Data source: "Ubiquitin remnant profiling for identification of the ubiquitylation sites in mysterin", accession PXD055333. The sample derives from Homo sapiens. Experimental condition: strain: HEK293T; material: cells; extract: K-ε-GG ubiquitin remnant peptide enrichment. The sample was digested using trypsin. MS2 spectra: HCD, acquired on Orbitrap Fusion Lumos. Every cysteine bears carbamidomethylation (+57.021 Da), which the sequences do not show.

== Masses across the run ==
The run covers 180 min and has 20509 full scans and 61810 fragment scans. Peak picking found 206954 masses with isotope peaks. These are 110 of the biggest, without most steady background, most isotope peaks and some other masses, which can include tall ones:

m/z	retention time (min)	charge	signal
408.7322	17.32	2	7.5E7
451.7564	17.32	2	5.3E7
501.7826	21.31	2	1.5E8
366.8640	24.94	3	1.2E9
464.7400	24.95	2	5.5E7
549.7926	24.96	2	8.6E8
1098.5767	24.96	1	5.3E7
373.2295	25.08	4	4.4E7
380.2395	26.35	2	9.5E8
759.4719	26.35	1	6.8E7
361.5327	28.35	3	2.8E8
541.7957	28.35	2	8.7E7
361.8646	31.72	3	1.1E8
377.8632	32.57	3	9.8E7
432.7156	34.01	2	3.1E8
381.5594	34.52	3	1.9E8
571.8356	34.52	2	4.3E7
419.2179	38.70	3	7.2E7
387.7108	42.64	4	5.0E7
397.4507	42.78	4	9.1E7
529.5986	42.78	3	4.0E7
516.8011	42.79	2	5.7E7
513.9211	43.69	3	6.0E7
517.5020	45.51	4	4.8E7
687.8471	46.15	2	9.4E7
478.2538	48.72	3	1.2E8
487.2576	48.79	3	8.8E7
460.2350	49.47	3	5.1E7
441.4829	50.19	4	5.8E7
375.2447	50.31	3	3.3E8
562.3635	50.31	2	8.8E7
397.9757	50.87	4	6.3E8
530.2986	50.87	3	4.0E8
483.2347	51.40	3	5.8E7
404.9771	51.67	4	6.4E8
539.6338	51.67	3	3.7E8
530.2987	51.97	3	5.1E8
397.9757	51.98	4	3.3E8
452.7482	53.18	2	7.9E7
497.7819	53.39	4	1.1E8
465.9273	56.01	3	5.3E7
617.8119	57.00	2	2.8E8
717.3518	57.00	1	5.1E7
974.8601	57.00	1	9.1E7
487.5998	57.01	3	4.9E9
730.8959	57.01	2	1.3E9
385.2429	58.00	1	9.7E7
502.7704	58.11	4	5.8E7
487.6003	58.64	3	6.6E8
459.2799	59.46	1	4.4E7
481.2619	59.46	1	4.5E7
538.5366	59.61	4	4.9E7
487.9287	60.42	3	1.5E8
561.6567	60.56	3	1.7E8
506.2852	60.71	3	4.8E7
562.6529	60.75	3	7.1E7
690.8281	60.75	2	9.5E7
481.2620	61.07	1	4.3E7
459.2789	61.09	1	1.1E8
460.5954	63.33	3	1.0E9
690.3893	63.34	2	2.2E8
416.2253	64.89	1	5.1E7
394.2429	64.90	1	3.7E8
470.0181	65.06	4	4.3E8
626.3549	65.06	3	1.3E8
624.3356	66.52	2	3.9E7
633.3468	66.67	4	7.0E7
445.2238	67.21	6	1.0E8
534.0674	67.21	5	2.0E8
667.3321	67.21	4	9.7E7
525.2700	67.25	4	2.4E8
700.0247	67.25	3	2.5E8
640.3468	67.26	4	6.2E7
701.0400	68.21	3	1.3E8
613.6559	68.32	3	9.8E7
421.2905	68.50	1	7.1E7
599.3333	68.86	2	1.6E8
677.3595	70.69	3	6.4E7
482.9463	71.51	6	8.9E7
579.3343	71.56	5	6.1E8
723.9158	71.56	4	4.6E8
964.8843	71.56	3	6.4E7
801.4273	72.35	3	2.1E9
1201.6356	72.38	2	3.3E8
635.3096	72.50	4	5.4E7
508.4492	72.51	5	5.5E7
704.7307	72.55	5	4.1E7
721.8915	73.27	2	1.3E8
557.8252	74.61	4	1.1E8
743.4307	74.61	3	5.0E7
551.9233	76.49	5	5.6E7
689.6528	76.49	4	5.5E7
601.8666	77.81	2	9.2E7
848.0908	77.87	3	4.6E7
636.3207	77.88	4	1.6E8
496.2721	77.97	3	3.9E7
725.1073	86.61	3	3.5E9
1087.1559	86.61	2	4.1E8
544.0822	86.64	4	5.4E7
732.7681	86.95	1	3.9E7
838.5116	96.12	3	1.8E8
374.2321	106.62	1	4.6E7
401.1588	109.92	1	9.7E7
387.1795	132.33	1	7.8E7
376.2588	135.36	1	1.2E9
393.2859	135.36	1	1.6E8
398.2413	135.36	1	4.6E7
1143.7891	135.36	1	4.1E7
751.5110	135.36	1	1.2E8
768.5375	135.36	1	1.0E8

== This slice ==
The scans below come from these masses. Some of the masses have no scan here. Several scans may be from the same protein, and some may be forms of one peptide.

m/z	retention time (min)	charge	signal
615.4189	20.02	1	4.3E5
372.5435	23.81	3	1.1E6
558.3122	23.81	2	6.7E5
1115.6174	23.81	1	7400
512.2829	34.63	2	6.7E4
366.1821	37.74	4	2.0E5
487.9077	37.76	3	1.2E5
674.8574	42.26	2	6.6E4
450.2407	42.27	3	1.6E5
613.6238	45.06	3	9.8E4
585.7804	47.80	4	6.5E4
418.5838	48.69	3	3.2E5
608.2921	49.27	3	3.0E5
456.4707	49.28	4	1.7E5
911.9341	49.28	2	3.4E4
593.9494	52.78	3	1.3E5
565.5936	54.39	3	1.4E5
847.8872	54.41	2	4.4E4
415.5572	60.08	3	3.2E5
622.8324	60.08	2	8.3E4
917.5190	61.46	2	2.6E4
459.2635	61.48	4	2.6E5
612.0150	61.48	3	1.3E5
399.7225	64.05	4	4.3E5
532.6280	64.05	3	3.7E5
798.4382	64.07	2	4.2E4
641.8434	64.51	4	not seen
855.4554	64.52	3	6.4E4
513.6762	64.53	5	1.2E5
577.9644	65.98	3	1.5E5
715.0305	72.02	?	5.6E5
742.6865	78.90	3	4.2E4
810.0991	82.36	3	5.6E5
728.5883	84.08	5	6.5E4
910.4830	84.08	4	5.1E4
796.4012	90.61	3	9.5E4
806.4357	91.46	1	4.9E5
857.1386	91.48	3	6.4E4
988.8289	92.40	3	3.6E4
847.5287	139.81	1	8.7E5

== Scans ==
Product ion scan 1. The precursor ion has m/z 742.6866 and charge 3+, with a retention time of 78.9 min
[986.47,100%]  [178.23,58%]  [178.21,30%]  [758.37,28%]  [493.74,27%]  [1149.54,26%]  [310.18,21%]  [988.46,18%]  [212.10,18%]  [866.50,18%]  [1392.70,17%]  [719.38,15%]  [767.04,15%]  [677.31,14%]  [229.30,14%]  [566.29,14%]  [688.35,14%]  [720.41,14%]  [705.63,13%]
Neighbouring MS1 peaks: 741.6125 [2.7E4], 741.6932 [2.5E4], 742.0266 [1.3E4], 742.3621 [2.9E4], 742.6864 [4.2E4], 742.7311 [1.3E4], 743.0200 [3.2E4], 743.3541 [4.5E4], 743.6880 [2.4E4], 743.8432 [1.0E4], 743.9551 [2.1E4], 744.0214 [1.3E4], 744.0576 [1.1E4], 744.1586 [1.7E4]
Ions assigned: y2 +YK 310.18; y6 758.37; y8 +PM 986.47; y8++ 493.74; y9 +Y 1149.54; b3-H2O 212.10
Best match: ASAYEALEK[+114.0429]YPMAYVDYK (prob. 60%)
From: Mitochondrial import receptor subunit TOM34 (TOMM34, Q15785), if the peptide is right

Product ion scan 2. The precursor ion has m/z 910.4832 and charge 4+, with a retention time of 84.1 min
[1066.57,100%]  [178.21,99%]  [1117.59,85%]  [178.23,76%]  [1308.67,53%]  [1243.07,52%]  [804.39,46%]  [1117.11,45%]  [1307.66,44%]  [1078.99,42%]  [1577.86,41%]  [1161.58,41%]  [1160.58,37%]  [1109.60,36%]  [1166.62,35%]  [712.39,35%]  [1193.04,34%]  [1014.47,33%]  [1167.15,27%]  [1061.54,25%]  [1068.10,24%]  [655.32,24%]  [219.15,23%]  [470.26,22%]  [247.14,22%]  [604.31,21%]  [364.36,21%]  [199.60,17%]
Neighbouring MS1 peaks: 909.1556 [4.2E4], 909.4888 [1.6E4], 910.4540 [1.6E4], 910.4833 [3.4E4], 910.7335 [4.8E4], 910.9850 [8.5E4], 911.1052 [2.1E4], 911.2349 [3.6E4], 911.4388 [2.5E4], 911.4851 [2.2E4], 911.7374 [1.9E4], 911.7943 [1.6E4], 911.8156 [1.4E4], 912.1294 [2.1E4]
Ions assigned: y4 470.26; y5 +K[+114.0429] 712.39; y12 1577.86; y17++ 1066.57; y19++ +VT 1166.62; b11 1160.58; b12 +F 1307.66; b11 13C 1161.58; b12 13C 1308.67
Best match: TLLPHDPTADVFVTPAEEKPIEIQWVK[+114.0429]PEPK (prob. 85%)
From: Ribosome biogenesis protein BRX1 homolog (BRIX1, Q8TDN6)

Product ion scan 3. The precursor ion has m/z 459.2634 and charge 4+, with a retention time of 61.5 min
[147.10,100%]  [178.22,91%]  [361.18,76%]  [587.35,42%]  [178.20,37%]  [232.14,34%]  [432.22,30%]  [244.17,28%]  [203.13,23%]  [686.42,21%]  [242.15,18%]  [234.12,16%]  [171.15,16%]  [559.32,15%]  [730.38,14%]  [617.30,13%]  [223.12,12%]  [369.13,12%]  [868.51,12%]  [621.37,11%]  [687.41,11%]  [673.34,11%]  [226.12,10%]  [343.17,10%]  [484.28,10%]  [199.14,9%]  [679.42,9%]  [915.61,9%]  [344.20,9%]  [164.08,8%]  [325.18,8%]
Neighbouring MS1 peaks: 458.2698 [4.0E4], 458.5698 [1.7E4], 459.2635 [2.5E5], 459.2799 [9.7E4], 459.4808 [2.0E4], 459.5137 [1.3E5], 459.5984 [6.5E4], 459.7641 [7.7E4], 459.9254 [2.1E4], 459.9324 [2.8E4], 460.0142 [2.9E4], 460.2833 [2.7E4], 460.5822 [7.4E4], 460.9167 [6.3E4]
Ions assigned: y2 +GR 232.14; y3 +E 361.18; y4 +A 432.22; y6 +NA 617.30; y7 +L 730.38; b2 +LQ 242.15; b3 +K[+114.0429] 484.28; b7 868.51; y3-H2O 343.17
Best match: LQK[+114.0429]LGITHVLNAAEGR (prob. 99%)
From: Dual specificity protein phosphatase 3 (DUSP3, P51452)

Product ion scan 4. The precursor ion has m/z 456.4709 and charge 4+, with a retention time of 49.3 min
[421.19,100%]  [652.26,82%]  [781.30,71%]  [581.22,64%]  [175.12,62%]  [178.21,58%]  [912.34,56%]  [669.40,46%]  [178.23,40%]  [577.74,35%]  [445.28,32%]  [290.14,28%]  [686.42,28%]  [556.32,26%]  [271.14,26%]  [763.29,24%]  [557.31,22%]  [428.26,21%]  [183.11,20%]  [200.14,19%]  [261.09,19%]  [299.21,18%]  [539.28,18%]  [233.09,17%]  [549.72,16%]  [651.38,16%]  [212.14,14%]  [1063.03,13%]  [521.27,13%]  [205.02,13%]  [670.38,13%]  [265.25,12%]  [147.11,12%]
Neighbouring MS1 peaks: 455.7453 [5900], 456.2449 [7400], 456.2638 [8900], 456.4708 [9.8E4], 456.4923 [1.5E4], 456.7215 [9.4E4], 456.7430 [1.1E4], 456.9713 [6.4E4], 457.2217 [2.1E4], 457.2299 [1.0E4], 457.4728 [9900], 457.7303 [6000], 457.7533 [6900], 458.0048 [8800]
Ions assigned: y1 +R 175.12; y2 +D 290.14; y3 +M 421.19; y4 +C 581.22; y5 +A 652.26; y6 +E 781.30; y7 +M 912.34; y8++ +K[+114.0429] 577.74; b2 +KA 200.14; b3 +V 299.21; b4 +E 428.26; b5 +Q 556.32; b6 +L 669.40; y6-H2O 763.29; b2-NH3 183.11; b5-NH3 539.28; b6-H2O 651.38
Best match: KAVEQLK[+114.0429]MEACMDR (prob. 99%)
From: Guanine nucleotide-binding protein G(I)/G(S)/G(O) subunit gamma-4 (GNG4, P50150)

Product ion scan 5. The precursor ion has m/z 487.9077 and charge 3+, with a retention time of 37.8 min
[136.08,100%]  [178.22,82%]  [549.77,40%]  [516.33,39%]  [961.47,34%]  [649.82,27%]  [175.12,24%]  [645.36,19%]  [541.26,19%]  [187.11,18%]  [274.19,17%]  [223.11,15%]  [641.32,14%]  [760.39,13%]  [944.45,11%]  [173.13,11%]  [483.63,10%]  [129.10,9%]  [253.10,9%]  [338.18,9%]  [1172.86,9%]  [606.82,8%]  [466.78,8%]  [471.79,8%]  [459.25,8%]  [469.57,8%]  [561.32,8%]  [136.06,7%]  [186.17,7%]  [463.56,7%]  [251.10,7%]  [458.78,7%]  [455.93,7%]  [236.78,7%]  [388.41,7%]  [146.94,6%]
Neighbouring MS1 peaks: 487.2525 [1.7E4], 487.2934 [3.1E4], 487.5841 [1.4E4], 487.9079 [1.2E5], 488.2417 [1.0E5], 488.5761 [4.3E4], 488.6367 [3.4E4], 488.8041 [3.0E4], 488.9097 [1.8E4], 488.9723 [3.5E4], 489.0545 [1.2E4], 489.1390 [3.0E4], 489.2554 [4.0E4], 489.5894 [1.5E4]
Ions assigned: y1 +R 175.12; y2 +V 274.19; y3 +K[+114.0429] 516.33; y4 +E 645.36; y7 +DNS 961.47; y8++ +H 549.77; y10++ +SL 649.82; b2 +YS 251.10; y7-NH3 944.45; y10-NH3++ 641.32; a2 223.11; int(SLH) 338.18; imm Y 136.08
Best match: YSLHDNSEK[+114.0429]VR (prob. 99%)
From: Condensin-2 complex subunit G2 (NCAPG2, Q86XI2)

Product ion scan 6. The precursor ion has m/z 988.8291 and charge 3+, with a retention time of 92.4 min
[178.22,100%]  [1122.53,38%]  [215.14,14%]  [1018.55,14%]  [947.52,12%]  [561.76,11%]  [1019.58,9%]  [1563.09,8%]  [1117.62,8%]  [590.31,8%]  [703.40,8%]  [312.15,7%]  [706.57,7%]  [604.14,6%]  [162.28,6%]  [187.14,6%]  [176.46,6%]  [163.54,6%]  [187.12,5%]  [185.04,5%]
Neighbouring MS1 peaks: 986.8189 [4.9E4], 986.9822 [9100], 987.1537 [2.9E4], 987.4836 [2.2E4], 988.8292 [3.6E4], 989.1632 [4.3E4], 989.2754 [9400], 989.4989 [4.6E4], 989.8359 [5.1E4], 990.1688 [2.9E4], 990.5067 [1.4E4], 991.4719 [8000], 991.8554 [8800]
Ions assigned: y5 590.31; y6 +L 703.40; y8 +ML 947.52; y9 +A 1018.55; y10 +V 1117.62; b20-H2O++ 1122.53; a2 215.14
Best match: EITGSSLIQK[+114.0429]TDSDEEVAMLLDTVQK (prob. 60%)
From: Condensin-2 complex subunit G2 (NCAPG2, Q86XI2), if the peptide is right

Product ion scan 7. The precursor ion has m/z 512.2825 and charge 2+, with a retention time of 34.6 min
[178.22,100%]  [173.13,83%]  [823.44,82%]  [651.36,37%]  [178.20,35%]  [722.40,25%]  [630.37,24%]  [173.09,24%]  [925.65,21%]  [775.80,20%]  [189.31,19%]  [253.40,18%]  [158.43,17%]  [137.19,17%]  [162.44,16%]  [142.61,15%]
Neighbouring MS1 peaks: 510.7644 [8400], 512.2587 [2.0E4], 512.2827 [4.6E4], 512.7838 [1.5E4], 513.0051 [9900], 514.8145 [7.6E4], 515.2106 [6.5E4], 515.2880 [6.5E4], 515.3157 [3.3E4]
Ions assigned: y4 651.36; y5 +A 722.40; y6 +T 823.44; a2 173.13; int(TA) 173.09
Best match: SITAAK[+114.0429]YR (prob. 90%)
From: Ribosome biogenesis protein BRX1 homolog (BRIX1, Q8TDN6)

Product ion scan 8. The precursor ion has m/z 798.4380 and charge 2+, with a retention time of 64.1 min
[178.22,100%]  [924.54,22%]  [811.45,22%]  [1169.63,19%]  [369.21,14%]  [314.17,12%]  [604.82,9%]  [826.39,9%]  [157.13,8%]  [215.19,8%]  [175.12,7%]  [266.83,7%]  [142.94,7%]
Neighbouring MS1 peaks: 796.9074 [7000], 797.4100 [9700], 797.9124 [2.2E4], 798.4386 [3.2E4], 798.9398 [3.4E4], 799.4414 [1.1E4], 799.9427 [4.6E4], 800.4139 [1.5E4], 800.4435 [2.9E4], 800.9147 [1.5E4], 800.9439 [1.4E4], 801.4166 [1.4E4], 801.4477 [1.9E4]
Ions assigned: y1 +R 175.12; y3 +GH 369.21; y6 +SLK[+114.0429] 811.45; y7 +L 924.54; y9 +NM 1169.63; b3 +ALE 314.17; a2 157.13
Best match: ALELNMLSLK[+114.0429]GHR (prob. 99%)
From: Phosphoserine aminotransferase (PSAT1, Q9Y617)

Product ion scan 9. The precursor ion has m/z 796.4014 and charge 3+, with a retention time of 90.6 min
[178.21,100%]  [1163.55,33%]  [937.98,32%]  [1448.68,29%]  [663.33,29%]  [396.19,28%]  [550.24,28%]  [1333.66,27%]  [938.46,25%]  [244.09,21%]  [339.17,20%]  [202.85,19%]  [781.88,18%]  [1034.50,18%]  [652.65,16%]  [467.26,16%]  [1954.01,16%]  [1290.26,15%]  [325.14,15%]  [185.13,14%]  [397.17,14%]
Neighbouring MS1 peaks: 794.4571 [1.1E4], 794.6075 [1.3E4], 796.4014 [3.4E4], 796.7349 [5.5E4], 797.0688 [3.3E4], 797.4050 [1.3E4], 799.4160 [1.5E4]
Ions assigned: y4 550.24; y5 +L 663.33; y7 +EK[+114.0429] 1034.50; y8 +E 1163.55; y10 +GL 1333.66; y11 +D 1448.68; y15++ 937.98; b2 +EN 244.09; b3-H2O 339.17; b4-H2O 396.19; b4-NH3 397.17; int(AL) 185.13
Best match: ENLGVALEIDGLEEK[+114.0429]LSQCR (prob. 90%)
From: Coiled-coil domain-containing protein 167 (CCDC167, Q9P0B6)

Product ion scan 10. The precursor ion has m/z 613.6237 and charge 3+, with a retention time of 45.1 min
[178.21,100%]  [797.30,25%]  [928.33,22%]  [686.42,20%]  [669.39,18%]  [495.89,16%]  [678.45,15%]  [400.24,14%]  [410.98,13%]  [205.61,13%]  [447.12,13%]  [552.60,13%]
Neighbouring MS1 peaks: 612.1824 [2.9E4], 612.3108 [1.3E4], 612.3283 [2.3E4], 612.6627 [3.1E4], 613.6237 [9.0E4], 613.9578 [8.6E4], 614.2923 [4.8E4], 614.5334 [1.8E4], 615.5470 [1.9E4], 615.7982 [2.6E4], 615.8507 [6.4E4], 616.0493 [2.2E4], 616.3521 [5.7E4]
Compared with scan 4, this peptide measures about 15.99 Da heavier. The peaks in common include scan 4's b6. Moved by the same mass: that scan's y6 to 797.30, y7 to 928.33.
Ions assigned: y6 797.30; y7 +M 928.33; b6 669.39
Best match: KAVEQLK[+114.0429]MEACM[+15.9949]DR (prob. 50%) / KAVEQLK[+114.0429]M[+15.9949]EACMDR (prob. 5%)
From: Guanine nucleotide-binding protein G(I)/G(S)/G(O) subunit gamma-4 (GNG4, P50150), if the peptide is right

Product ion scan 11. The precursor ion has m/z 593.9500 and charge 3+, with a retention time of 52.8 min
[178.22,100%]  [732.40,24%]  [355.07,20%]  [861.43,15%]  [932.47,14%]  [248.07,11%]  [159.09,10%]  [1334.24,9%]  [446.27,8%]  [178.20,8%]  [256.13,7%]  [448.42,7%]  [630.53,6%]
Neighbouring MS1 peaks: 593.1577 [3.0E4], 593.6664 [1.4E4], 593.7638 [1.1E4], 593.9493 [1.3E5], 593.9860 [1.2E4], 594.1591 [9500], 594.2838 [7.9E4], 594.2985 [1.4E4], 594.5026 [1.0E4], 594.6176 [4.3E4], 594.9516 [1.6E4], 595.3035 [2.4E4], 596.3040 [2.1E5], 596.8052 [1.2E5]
Ions assigned: y3 +K[+114.0429]GK 446.27; y7 732.40; y8 +E 861.43; y9 +A 932.47; b2 +SC 248.07; imm W 159.09
Best match: SCVSVEWAEGGATK[+114.0429]GK (prob. 85%)
From: Kinesin-like protein KIF2C (KIF2C, Q99661)

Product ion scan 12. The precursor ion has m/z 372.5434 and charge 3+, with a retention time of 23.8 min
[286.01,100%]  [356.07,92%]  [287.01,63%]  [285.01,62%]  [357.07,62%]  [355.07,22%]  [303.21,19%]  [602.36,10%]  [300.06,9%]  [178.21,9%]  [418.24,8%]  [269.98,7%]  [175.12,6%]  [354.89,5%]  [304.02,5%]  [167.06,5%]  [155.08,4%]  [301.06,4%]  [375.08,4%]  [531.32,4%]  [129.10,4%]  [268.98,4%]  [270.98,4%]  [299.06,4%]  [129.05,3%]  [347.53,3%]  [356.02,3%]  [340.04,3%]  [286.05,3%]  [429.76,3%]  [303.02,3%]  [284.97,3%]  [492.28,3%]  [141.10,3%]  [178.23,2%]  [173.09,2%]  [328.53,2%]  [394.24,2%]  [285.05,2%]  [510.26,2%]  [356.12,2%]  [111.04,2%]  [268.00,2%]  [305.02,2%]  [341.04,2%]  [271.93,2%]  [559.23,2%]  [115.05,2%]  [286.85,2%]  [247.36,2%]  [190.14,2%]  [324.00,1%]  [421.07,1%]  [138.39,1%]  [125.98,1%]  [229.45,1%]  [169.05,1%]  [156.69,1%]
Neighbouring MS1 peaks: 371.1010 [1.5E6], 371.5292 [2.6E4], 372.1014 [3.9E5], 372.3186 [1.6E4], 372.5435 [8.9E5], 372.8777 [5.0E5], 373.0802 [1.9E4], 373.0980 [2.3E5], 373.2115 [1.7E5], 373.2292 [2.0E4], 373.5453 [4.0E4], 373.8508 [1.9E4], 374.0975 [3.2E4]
Ions assigned: y1 +R 175.12; y2 +K 303.21; y3 +D 418.24; y4 +L 531.32; y5 +A 602.36; a2 173.09
Best match: EAAK[+114.0429]ALDKR (prob. 90%)
From: Small ribosomal subunit protein eS12 (RPS12, P25398)

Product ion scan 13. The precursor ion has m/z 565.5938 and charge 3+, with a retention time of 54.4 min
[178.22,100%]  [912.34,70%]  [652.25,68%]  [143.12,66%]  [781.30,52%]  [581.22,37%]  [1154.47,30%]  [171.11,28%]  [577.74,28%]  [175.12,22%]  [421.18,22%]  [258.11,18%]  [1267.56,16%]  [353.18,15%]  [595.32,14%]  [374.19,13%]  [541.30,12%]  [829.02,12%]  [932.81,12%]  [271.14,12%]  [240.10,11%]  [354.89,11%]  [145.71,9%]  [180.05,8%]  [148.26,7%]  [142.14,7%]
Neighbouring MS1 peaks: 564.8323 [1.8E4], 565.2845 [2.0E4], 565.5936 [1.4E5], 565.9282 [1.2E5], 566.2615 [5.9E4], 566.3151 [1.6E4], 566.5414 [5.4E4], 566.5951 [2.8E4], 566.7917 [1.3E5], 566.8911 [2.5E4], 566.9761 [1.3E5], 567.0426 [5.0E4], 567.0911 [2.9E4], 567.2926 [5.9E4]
Relative to scan 4, the neutral mass is about 128.09 Da lighter. Shared peaks include scan 4's y1, y3, y4, y5, y6, y7 and y8++. Shifted by that mass: that scan's b3 to 171.11 (b2 here), b6 to 541.30 (b5 here).
Ions assigned: y1 +R 175.12; y3 +MD 421.18; y4 +C 581.22; y5 +A 652.25; y6 +E 781.30; y7 +M 912.34; y8 +K[+114.0429] 1154.47; y8++ 577.74; y9 +L 1267.56; b2 +AV 171.11; b5 +EQL 541.30; a2 143.12; int(EQ-H2O) 240.10; int(EQ) 258.11; int(K[+114.0429]M) 374.19
Best match: AVEQLK[+114.0429]MEACMDR (prob. 99%)
From: Guanine nucleotide-binding protein G(I)/G(S)/G(O) subunit gamma-4 (GNG4, P50150)

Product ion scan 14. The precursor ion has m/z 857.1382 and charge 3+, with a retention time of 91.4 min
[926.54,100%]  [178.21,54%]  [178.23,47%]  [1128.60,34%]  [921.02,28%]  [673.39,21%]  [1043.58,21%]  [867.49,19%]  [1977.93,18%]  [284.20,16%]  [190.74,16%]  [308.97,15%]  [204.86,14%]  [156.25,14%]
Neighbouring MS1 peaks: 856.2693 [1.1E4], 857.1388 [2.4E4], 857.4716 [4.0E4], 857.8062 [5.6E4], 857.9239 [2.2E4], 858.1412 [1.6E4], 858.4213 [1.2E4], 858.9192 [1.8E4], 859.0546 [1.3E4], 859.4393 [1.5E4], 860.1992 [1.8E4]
Ions assigned: y7 673.39; y10 +PGV 926.54; y12 +SD 1128.60; y17++ 921.02; y20++ +GTS 1043.58; b3 +LGL 284.20
Best match: LGLAEGTSPFIK[+114.0429]LSDPGVGLGALSR (prob. 90%)
From: Non-receptor tyrosine-protein kinase TYK2 (TYK2, P29597)

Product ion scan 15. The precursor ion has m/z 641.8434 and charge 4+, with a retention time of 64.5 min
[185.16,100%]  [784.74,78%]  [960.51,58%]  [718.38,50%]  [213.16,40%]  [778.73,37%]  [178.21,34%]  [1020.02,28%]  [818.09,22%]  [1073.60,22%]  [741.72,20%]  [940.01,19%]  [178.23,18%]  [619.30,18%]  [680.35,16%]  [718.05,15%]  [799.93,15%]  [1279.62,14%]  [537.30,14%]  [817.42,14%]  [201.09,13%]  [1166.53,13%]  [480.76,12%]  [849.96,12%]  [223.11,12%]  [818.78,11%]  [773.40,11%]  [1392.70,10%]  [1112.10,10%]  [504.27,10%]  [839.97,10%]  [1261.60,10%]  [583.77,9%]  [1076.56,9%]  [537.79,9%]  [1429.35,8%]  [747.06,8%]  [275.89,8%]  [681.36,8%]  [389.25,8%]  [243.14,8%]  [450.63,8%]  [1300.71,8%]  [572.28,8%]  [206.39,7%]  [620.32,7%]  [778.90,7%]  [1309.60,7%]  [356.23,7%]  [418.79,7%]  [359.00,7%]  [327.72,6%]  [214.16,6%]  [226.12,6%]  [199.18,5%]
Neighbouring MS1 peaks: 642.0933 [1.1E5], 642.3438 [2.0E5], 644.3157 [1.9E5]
Ions assigned: y3 +NKK 389.25; y4 +D 504.27; y5 +D 619.30; y6 +V 718.38; y7 +K[+114.0429] 960.51; y7++ 480.76; y8 +I 1073.60; y8++ 537.30; y10 +NL 1300.71; y13++ +HQI 839.97; y15++ +AE 940.01; y16++ +C 1020.02; y16+++ 680.35; y17++ +L 1076.56; y17+++ 718.05; y18++ +A 1112.10; y18+++ 741.72; y19+++ +E 784.74; b2 +LV 213.16; a2 185.16; int(EA) 201.09; int(IK[+114.0429]) 356.23
Best match: LVEALCAEHQINLIK[+114.0429]VDDNKK (prob. 99%)
From: Small ribosomal subunit protein eS12 (RPS12, P25398)

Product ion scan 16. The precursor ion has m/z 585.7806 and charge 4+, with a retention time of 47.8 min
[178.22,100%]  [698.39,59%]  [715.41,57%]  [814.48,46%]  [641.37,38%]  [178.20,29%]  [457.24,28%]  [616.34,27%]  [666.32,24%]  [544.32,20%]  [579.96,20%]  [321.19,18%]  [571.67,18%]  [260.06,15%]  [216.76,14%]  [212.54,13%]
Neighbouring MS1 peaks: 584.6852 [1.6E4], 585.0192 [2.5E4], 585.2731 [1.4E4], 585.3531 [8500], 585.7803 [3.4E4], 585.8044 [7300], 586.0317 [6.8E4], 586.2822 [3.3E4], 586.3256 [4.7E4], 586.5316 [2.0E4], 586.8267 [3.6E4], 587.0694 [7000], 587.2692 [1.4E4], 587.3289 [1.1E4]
Ions assigned: y4 544.32; y5 +P 641.37; y5++ 321.19; y6 +G 698.39; b6 666.32
Best match: HLQEASATDGK[+114.0429]GDSMGPLQQR (prob. 60%)
From: Protein GPR107 (GPR107, Q5VW38), if the peptide is right

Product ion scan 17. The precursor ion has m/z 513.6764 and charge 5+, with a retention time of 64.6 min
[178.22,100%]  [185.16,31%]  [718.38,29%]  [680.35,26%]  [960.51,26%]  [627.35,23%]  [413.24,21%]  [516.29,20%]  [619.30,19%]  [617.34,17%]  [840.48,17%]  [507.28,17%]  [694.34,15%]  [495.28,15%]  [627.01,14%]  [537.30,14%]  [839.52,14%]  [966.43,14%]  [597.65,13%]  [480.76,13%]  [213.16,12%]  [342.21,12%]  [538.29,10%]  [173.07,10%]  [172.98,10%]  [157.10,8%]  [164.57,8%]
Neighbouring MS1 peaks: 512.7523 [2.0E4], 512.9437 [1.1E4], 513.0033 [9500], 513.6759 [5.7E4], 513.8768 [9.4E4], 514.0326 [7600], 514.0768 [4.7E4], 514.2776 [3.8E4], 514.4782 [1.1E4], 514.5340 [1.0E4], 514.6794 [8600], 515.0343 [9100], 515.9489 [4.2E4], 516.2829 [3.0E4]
Same neutral mass as scan 15, at another charge and at about the same time. Shared peaks include that scan's b2, y5, y6, y7, y7++, y8++ and y16+++.
Ions assigned: y5 619.30; y6 +V 718.38; y7 +K[+114.0429] 960.51; y7++ 480.76; y8++ +I 537.30; y15+++ 627.01; y16+++ +C 680.35; b2 +LV 213.16; b3 +E 342.21; b4 +A 413.24; a2 185.16
Best match: LVEALCAEHQINLIK[+114.0429]VDDNKK (prob. 90%)
From: Small ribosomal subunit protein eS12 (RPS12, P25398)

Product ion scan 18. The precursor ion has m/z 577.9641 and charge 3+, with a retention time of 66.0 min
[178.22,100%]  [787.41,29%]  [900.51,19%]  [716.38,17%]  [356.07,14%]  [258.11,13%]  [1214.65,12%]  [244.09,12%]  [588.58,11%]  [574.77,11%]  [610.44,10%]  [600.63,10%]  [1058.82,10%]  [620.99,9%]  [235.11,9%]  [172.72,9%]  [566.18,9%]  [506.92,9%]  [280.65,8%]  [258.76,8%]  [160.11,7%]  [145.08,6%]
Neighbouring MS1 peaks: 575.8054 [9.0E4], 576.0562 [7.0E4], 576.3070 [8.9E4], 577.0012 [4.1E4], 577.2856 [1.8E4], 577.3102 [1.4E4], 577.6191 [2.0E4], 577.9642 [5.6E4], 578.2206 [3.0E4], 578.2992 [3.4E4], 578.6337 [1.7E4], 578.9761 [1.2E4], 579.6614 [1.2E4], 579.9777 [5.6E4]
Ions assigned: y5 716.38; y6 +A 787.41; y7 +L 900.51; b3 +AAD 258.11
Best match: AADFIDQALAQK[+114.0429]NGR (prob. 90%)
From: Dual specificity protein phosphatase 3 (DUSP3, P51452)

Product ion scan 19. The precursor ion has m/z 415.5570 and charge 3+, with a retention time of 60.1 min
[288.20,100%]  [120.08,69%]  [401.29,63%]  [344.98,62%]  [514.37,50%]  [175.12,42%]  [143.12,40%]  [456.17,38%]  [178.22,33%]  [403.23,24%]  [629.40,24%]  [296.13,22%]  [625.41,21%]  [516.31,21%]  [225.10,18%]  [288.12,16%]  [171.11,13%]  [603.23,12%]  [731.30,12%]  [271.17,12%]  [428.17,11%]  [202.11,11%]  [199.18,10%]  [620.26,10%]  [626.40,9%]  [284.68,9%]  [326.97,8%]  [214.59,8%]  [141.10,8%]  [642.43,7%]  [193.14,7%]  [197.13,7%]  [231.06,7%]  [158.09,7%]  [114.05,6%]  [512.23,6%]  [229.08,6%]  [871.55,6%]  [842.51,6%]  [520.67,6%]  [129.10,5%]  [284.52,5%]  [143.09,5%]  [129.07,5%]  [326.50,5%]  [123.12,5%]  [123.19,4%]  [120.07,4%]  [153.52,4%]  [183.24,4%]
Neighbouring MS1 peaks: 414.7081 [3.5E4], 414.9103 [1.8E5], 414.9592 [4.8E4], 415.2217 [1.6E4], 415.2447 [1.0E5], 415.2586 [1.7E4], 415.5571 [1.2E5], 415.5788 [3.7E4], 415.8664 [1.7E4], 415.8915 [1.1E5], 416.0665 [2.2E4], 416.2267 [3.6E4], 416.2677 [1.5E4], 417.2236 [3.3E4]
Ions assigned: y1 +R 175.12; y2 +L 288.20; y3 +I 401.29; y4 +I 514.37; y5 +Q 642.43; b2 +SH 225.10; b3 +A 296.13; b4 +C 456.17; b5 +F 603.23; b6 +Q 731.30; y1-NH3 158.09; y2-NH3 271.17; y5-NH3 625.41; a4 428.17; imm F 120.08
Best match: SHACFQIILR (prob. 99%)
From: Kinesin-like protein KIF2C (KIF2C, Q99661)

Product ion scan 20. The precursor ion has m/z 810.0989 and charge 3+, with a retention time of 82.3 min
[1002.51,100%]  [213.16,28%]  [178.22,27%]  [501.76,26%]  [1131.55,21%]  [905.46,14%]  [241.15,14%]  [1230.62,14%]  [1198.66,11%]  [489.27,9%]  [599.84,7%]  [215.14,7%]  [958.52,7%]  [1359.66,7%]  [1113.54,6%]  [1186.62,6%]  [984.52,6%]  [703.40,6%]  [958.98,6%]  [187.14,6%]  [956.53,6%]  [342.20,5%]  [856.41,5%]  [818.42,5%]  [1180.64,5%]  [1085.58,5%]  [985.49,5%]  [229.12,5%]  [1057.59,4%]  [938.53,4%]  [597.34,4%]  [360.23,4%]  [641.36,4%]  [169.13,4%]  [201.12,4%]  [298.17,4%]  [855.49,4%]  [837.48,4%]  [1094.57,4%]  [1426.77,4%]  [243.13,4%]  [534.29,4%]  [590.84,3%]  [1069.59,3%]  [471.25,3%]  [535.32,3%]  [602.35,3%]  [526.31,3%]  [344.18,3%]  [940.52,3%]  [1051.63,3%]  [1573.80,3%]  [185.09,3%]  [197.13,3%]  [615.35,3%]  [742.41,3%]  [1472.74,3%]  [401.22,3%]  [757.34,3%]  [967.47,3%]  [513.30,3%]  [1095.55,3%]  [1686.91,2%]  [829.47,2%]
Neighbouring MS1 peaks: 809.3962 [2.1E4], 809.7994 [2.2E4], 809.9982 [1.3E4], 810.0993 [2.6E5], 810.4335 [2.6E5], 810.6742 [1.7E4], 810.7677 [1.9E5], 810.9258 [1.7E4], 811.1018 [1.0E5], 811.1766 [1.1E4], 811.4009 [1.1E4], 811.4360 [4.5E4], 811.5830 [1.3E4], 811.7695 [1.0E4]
Ions assigned: none
Best match: not identified

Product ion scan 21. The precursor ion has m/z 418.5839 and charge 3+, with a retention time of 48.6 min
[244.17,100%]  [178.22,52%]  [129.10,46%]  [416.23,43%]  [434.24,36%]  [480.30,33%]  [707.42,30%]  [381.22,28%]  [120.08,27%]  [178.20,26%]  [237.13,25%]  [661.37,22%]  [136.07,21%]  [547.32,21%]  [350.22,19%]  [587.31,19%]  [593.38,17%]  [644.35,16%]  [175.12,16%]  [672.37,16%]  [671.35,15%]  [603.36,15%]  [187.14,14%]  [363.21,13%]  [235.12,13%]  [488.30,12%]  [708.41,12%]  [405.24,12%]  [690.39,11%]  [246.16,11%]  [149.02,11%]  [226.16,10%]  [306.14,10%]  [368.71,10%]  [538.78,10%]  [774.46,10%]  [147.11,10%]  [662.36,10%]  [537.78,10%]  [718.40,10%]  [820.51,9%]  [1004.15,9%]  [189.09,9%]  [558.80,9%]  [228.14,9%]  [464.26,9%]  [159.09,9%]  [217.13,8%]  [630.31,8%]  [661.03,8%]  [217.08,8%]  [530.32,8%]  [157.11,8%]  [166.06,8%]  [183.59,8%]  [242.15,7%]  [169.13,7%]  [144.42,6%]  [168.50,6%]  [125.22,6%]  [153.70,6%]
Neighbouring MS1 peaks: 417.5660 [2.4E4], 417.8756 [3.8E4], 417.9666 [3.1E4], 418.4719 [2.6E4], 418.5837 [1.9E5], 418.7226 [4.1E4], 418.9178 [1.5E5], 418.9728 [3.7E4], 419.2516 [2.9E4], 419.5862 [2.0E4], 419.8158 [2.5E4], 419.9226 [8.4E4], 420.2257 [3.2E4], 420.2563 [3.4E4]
Ions assigned: y1 +K 147.11; y2 +P 244.17; y3 +H 381.22; y4 +V 480.30; y5 +I 593.38; y6 +N 707.42; y7 +I 820.51; b4 434.24; b5 +I 547.32; b6 +N 661.37; b7 +I 774.46; y1-H2O 129.10; y2-H2O 226.16; y3-H2O 363.21; y6-NH3 690.39; b4-H2O 416.23; b6-NH3 644.35; int(IN) 228.14; int(HP) 235.12; int(VH) 237.13; int(FGT) 306.14; int(IVH) 350.22; int(NIVH) 464.26; imm F 120.08
Best match: KFGTINIVHPK (prob. 99%)
From: Phosphoserine aminotransferase (PSAT1, Q9Y617)

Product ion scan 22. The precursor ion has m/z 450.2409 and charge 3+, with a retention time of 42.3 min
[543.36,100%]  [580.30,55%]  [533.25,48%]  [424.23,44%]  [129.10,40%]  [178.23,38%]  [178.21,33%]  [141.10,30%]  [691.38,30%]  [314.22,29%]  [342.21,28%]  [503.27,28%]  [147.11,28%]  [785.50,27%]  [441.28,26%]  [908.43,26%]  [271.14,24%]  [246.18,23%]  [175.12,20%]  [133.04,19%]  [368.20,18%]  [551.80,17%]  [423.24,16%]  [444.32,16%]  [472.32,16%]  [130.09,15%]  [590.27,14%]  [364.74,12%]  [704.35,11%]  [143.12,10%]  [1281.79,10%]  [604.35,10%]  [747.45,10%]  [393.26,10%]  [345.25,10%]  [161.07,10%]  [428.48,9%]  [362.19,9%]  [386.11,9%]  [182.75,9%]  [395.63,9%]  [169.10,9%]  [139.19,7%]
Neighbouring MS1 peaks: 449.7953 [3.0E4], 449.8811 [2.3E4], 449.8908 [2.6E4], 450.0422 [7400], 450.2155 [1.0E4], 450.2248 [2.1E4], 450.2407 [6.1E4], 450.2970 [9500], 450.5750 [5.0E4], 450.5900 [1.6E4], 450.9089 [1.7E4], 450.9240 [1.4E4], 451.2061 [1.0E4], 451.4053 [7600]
Ions assigned: y1 +K 147.11; y2 +V 246.18; y3 +V 345.25; y4 +V 444.32; y5 +C 604.35; y6 +S 691.38; y8 +GC 908.43; b2 +K[+114.0429]V 342.21; b3 +V 441.28; y1-H2O 129.10; y1-NH3 130.09; a2 314.22; imm C(cam) 133.04
Best match: K[+114.0429]VVGCSCVVVK (prob. 99%)
From: Small ribosomal subunit protein eS12 (RPS12, P25398)

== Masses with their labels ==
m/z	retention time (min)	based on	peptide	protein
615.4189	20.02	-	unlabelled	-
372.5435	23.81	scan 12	EAAK[+114.0429]ALDKR	RPS12
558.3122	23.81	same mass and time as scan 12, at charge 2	EAAK[+114.0429]ALDKR	RPS12
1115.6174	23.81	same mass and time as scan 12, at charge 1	EAAK[+114.0429]ALDKR	RPS12
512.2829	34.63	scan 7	SITAAK[+114.0429]YR	BRIX1
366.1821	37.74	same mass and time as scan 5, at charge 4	YSLHDNSEK[+114.0429]VR	NCAPG2
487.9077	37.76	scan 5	YSLHDNSEK[+114.0429]VR	NCAPG2
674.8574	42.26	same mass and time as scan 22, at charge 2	K[+114.0429]VVGCSCVVVK	RPS12
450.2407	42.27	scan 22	K[+114.0429]VVGCSCVVVK	RPS12
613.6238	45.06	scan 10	KAVEQLK[+114.0429]MEACM[+15.9949]DR (uncertain)	GNG4, if the peptide is right
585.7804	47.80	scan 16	HLQEASATDGK[+114.0429]GDSMGPLQQR (uncertain)	GPR107, if the peptide is right
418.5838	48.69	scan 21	KFGTINIVHPK	PSAT1
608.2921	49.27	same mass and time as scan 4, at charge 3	KAVEQLK[+114.0429]MEACMDR	GNG4
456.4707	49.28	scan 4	KAVEQLK[+114.0429]MEACMDR	GNG4
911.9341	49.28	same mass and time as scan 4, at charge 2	KAVEQLK[+114.0429]MEACMDR	GNG4
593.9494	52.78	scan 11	SCVSVEWAEGGATK[+114.0429]GK	KIF2C
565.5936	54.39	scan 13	AVEQLK[+114.0429]MEACMDR	GNG4
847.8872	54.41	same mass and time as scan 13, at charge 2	AVEQLK[+114.0429]MEACMDR	GNG4
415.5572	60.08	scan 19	SHACFQIILR	KIF2C
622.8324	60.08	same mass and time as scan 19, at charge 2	SHACFQIILR	KIF2C
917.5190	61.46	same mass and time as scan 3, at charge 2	LQK[+114.0429]LGITHVLNAAEGR	DUSP3
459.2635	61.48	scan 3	LQK[+114.0429]LGITHVLNAAEGR	DUSP3
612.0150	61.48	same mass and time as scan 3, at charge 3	LQK[+114.0429]LGITHVLNAAEGR	DUSP3
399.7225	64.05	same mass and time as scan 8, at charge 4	ALELNMLSLK[+114.0429]GHR	PSAT1
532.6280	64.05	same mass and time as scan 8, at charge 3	ALELNMLSLK[+114.0429]GHR	PSAT1
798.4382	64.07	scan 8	ALELNMLSLK[+114.0429]GHR	PSAT1
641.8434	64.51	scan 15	LVEALCAEHQINLIK[+114.0429]VDDNKK	RPS12
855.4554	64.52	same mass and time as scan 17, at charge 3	LVEALCAEHQINLIK[+114.0429]VDDNKK	RPS12
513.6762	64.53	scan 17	LVEALCAEHQINLIK[+114.0429]VDDNKK	RPS12
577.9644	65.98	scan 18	AADFIDQALAQK[+114.0429]NGR	DUSP3
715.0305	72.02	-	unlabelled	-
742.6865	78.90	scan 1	ASAYEALEK[+114.0429]YPMAYVDYK (uncertain)	TOMM34, if the peptide is right
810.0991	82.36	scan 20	unlabelled	-
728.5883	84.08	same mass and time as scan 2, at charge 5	TLLPHDPTADVFVTPAEEKPIEIQWVK[+114.0429]PEPK	BRIX1
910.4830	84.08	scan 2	TLLPHDPTADVFVTPAEEKPIEIQWVK[+114.0429]PEPK	BRIX1
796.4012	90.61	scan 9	ENLGVALEIDGLEEK[+114.0429]LSQCR	CCDC167
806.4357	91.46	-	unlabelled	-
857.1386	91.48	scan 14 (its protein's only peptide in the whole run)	LGLAEGTSPFIK[+114.0429]LSDPGVGLGALSR	TYK2 (rests on one peptide)
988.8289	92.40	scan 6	EITGSSLIQK[+114.0429]TDSDEEVAMLLDTVQK (uncertain)	NCAPG2, if the peptide is right
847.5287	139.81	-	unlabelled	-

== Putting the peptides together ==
- Scans 2 and 7: 2 peptides of Ribosome biogenesis protein BRX1 homolog (BRIX1, Q8TDN6). These scans cover residues 271-278 and 296-326 of its 353 residues.
- Scans 3 and 18: 2 peptides of Dual specificity protein phosphatase 3 (DUSP3, P51452). These scans cover residues 51-66 and 105-119 of its 185 residues.
- Scans 4 and 13: 2 peptides of Guanine nucleotide-binding protein G(I)/G(S)/G(O) subunit gamma-4 (GNG4, P50150). These scans cover residues 18-31 of its 75 residues. Scan 10 may belong here too.
- Scans 8 and 21: 2 peptides of Phosphoserine aminotransferase (PSAT1, Q9Y617). These scans cover residues 117-127 and 324-336 of its 370 residues.
- Scans 11 and 19: 2 peptides of Kinesin-like protein KIF2C (KIF2C, Q99661). These scans cover residues 39-54 and 470-479 of its 725 residues.
- Scans 12, 15, 17 and 22: 3 peptides of Small ribosomal subunit protein eS12 (RPS12, P25398). These scans cover residues 37-45, 64-84 and 102-112 of its 132 residues.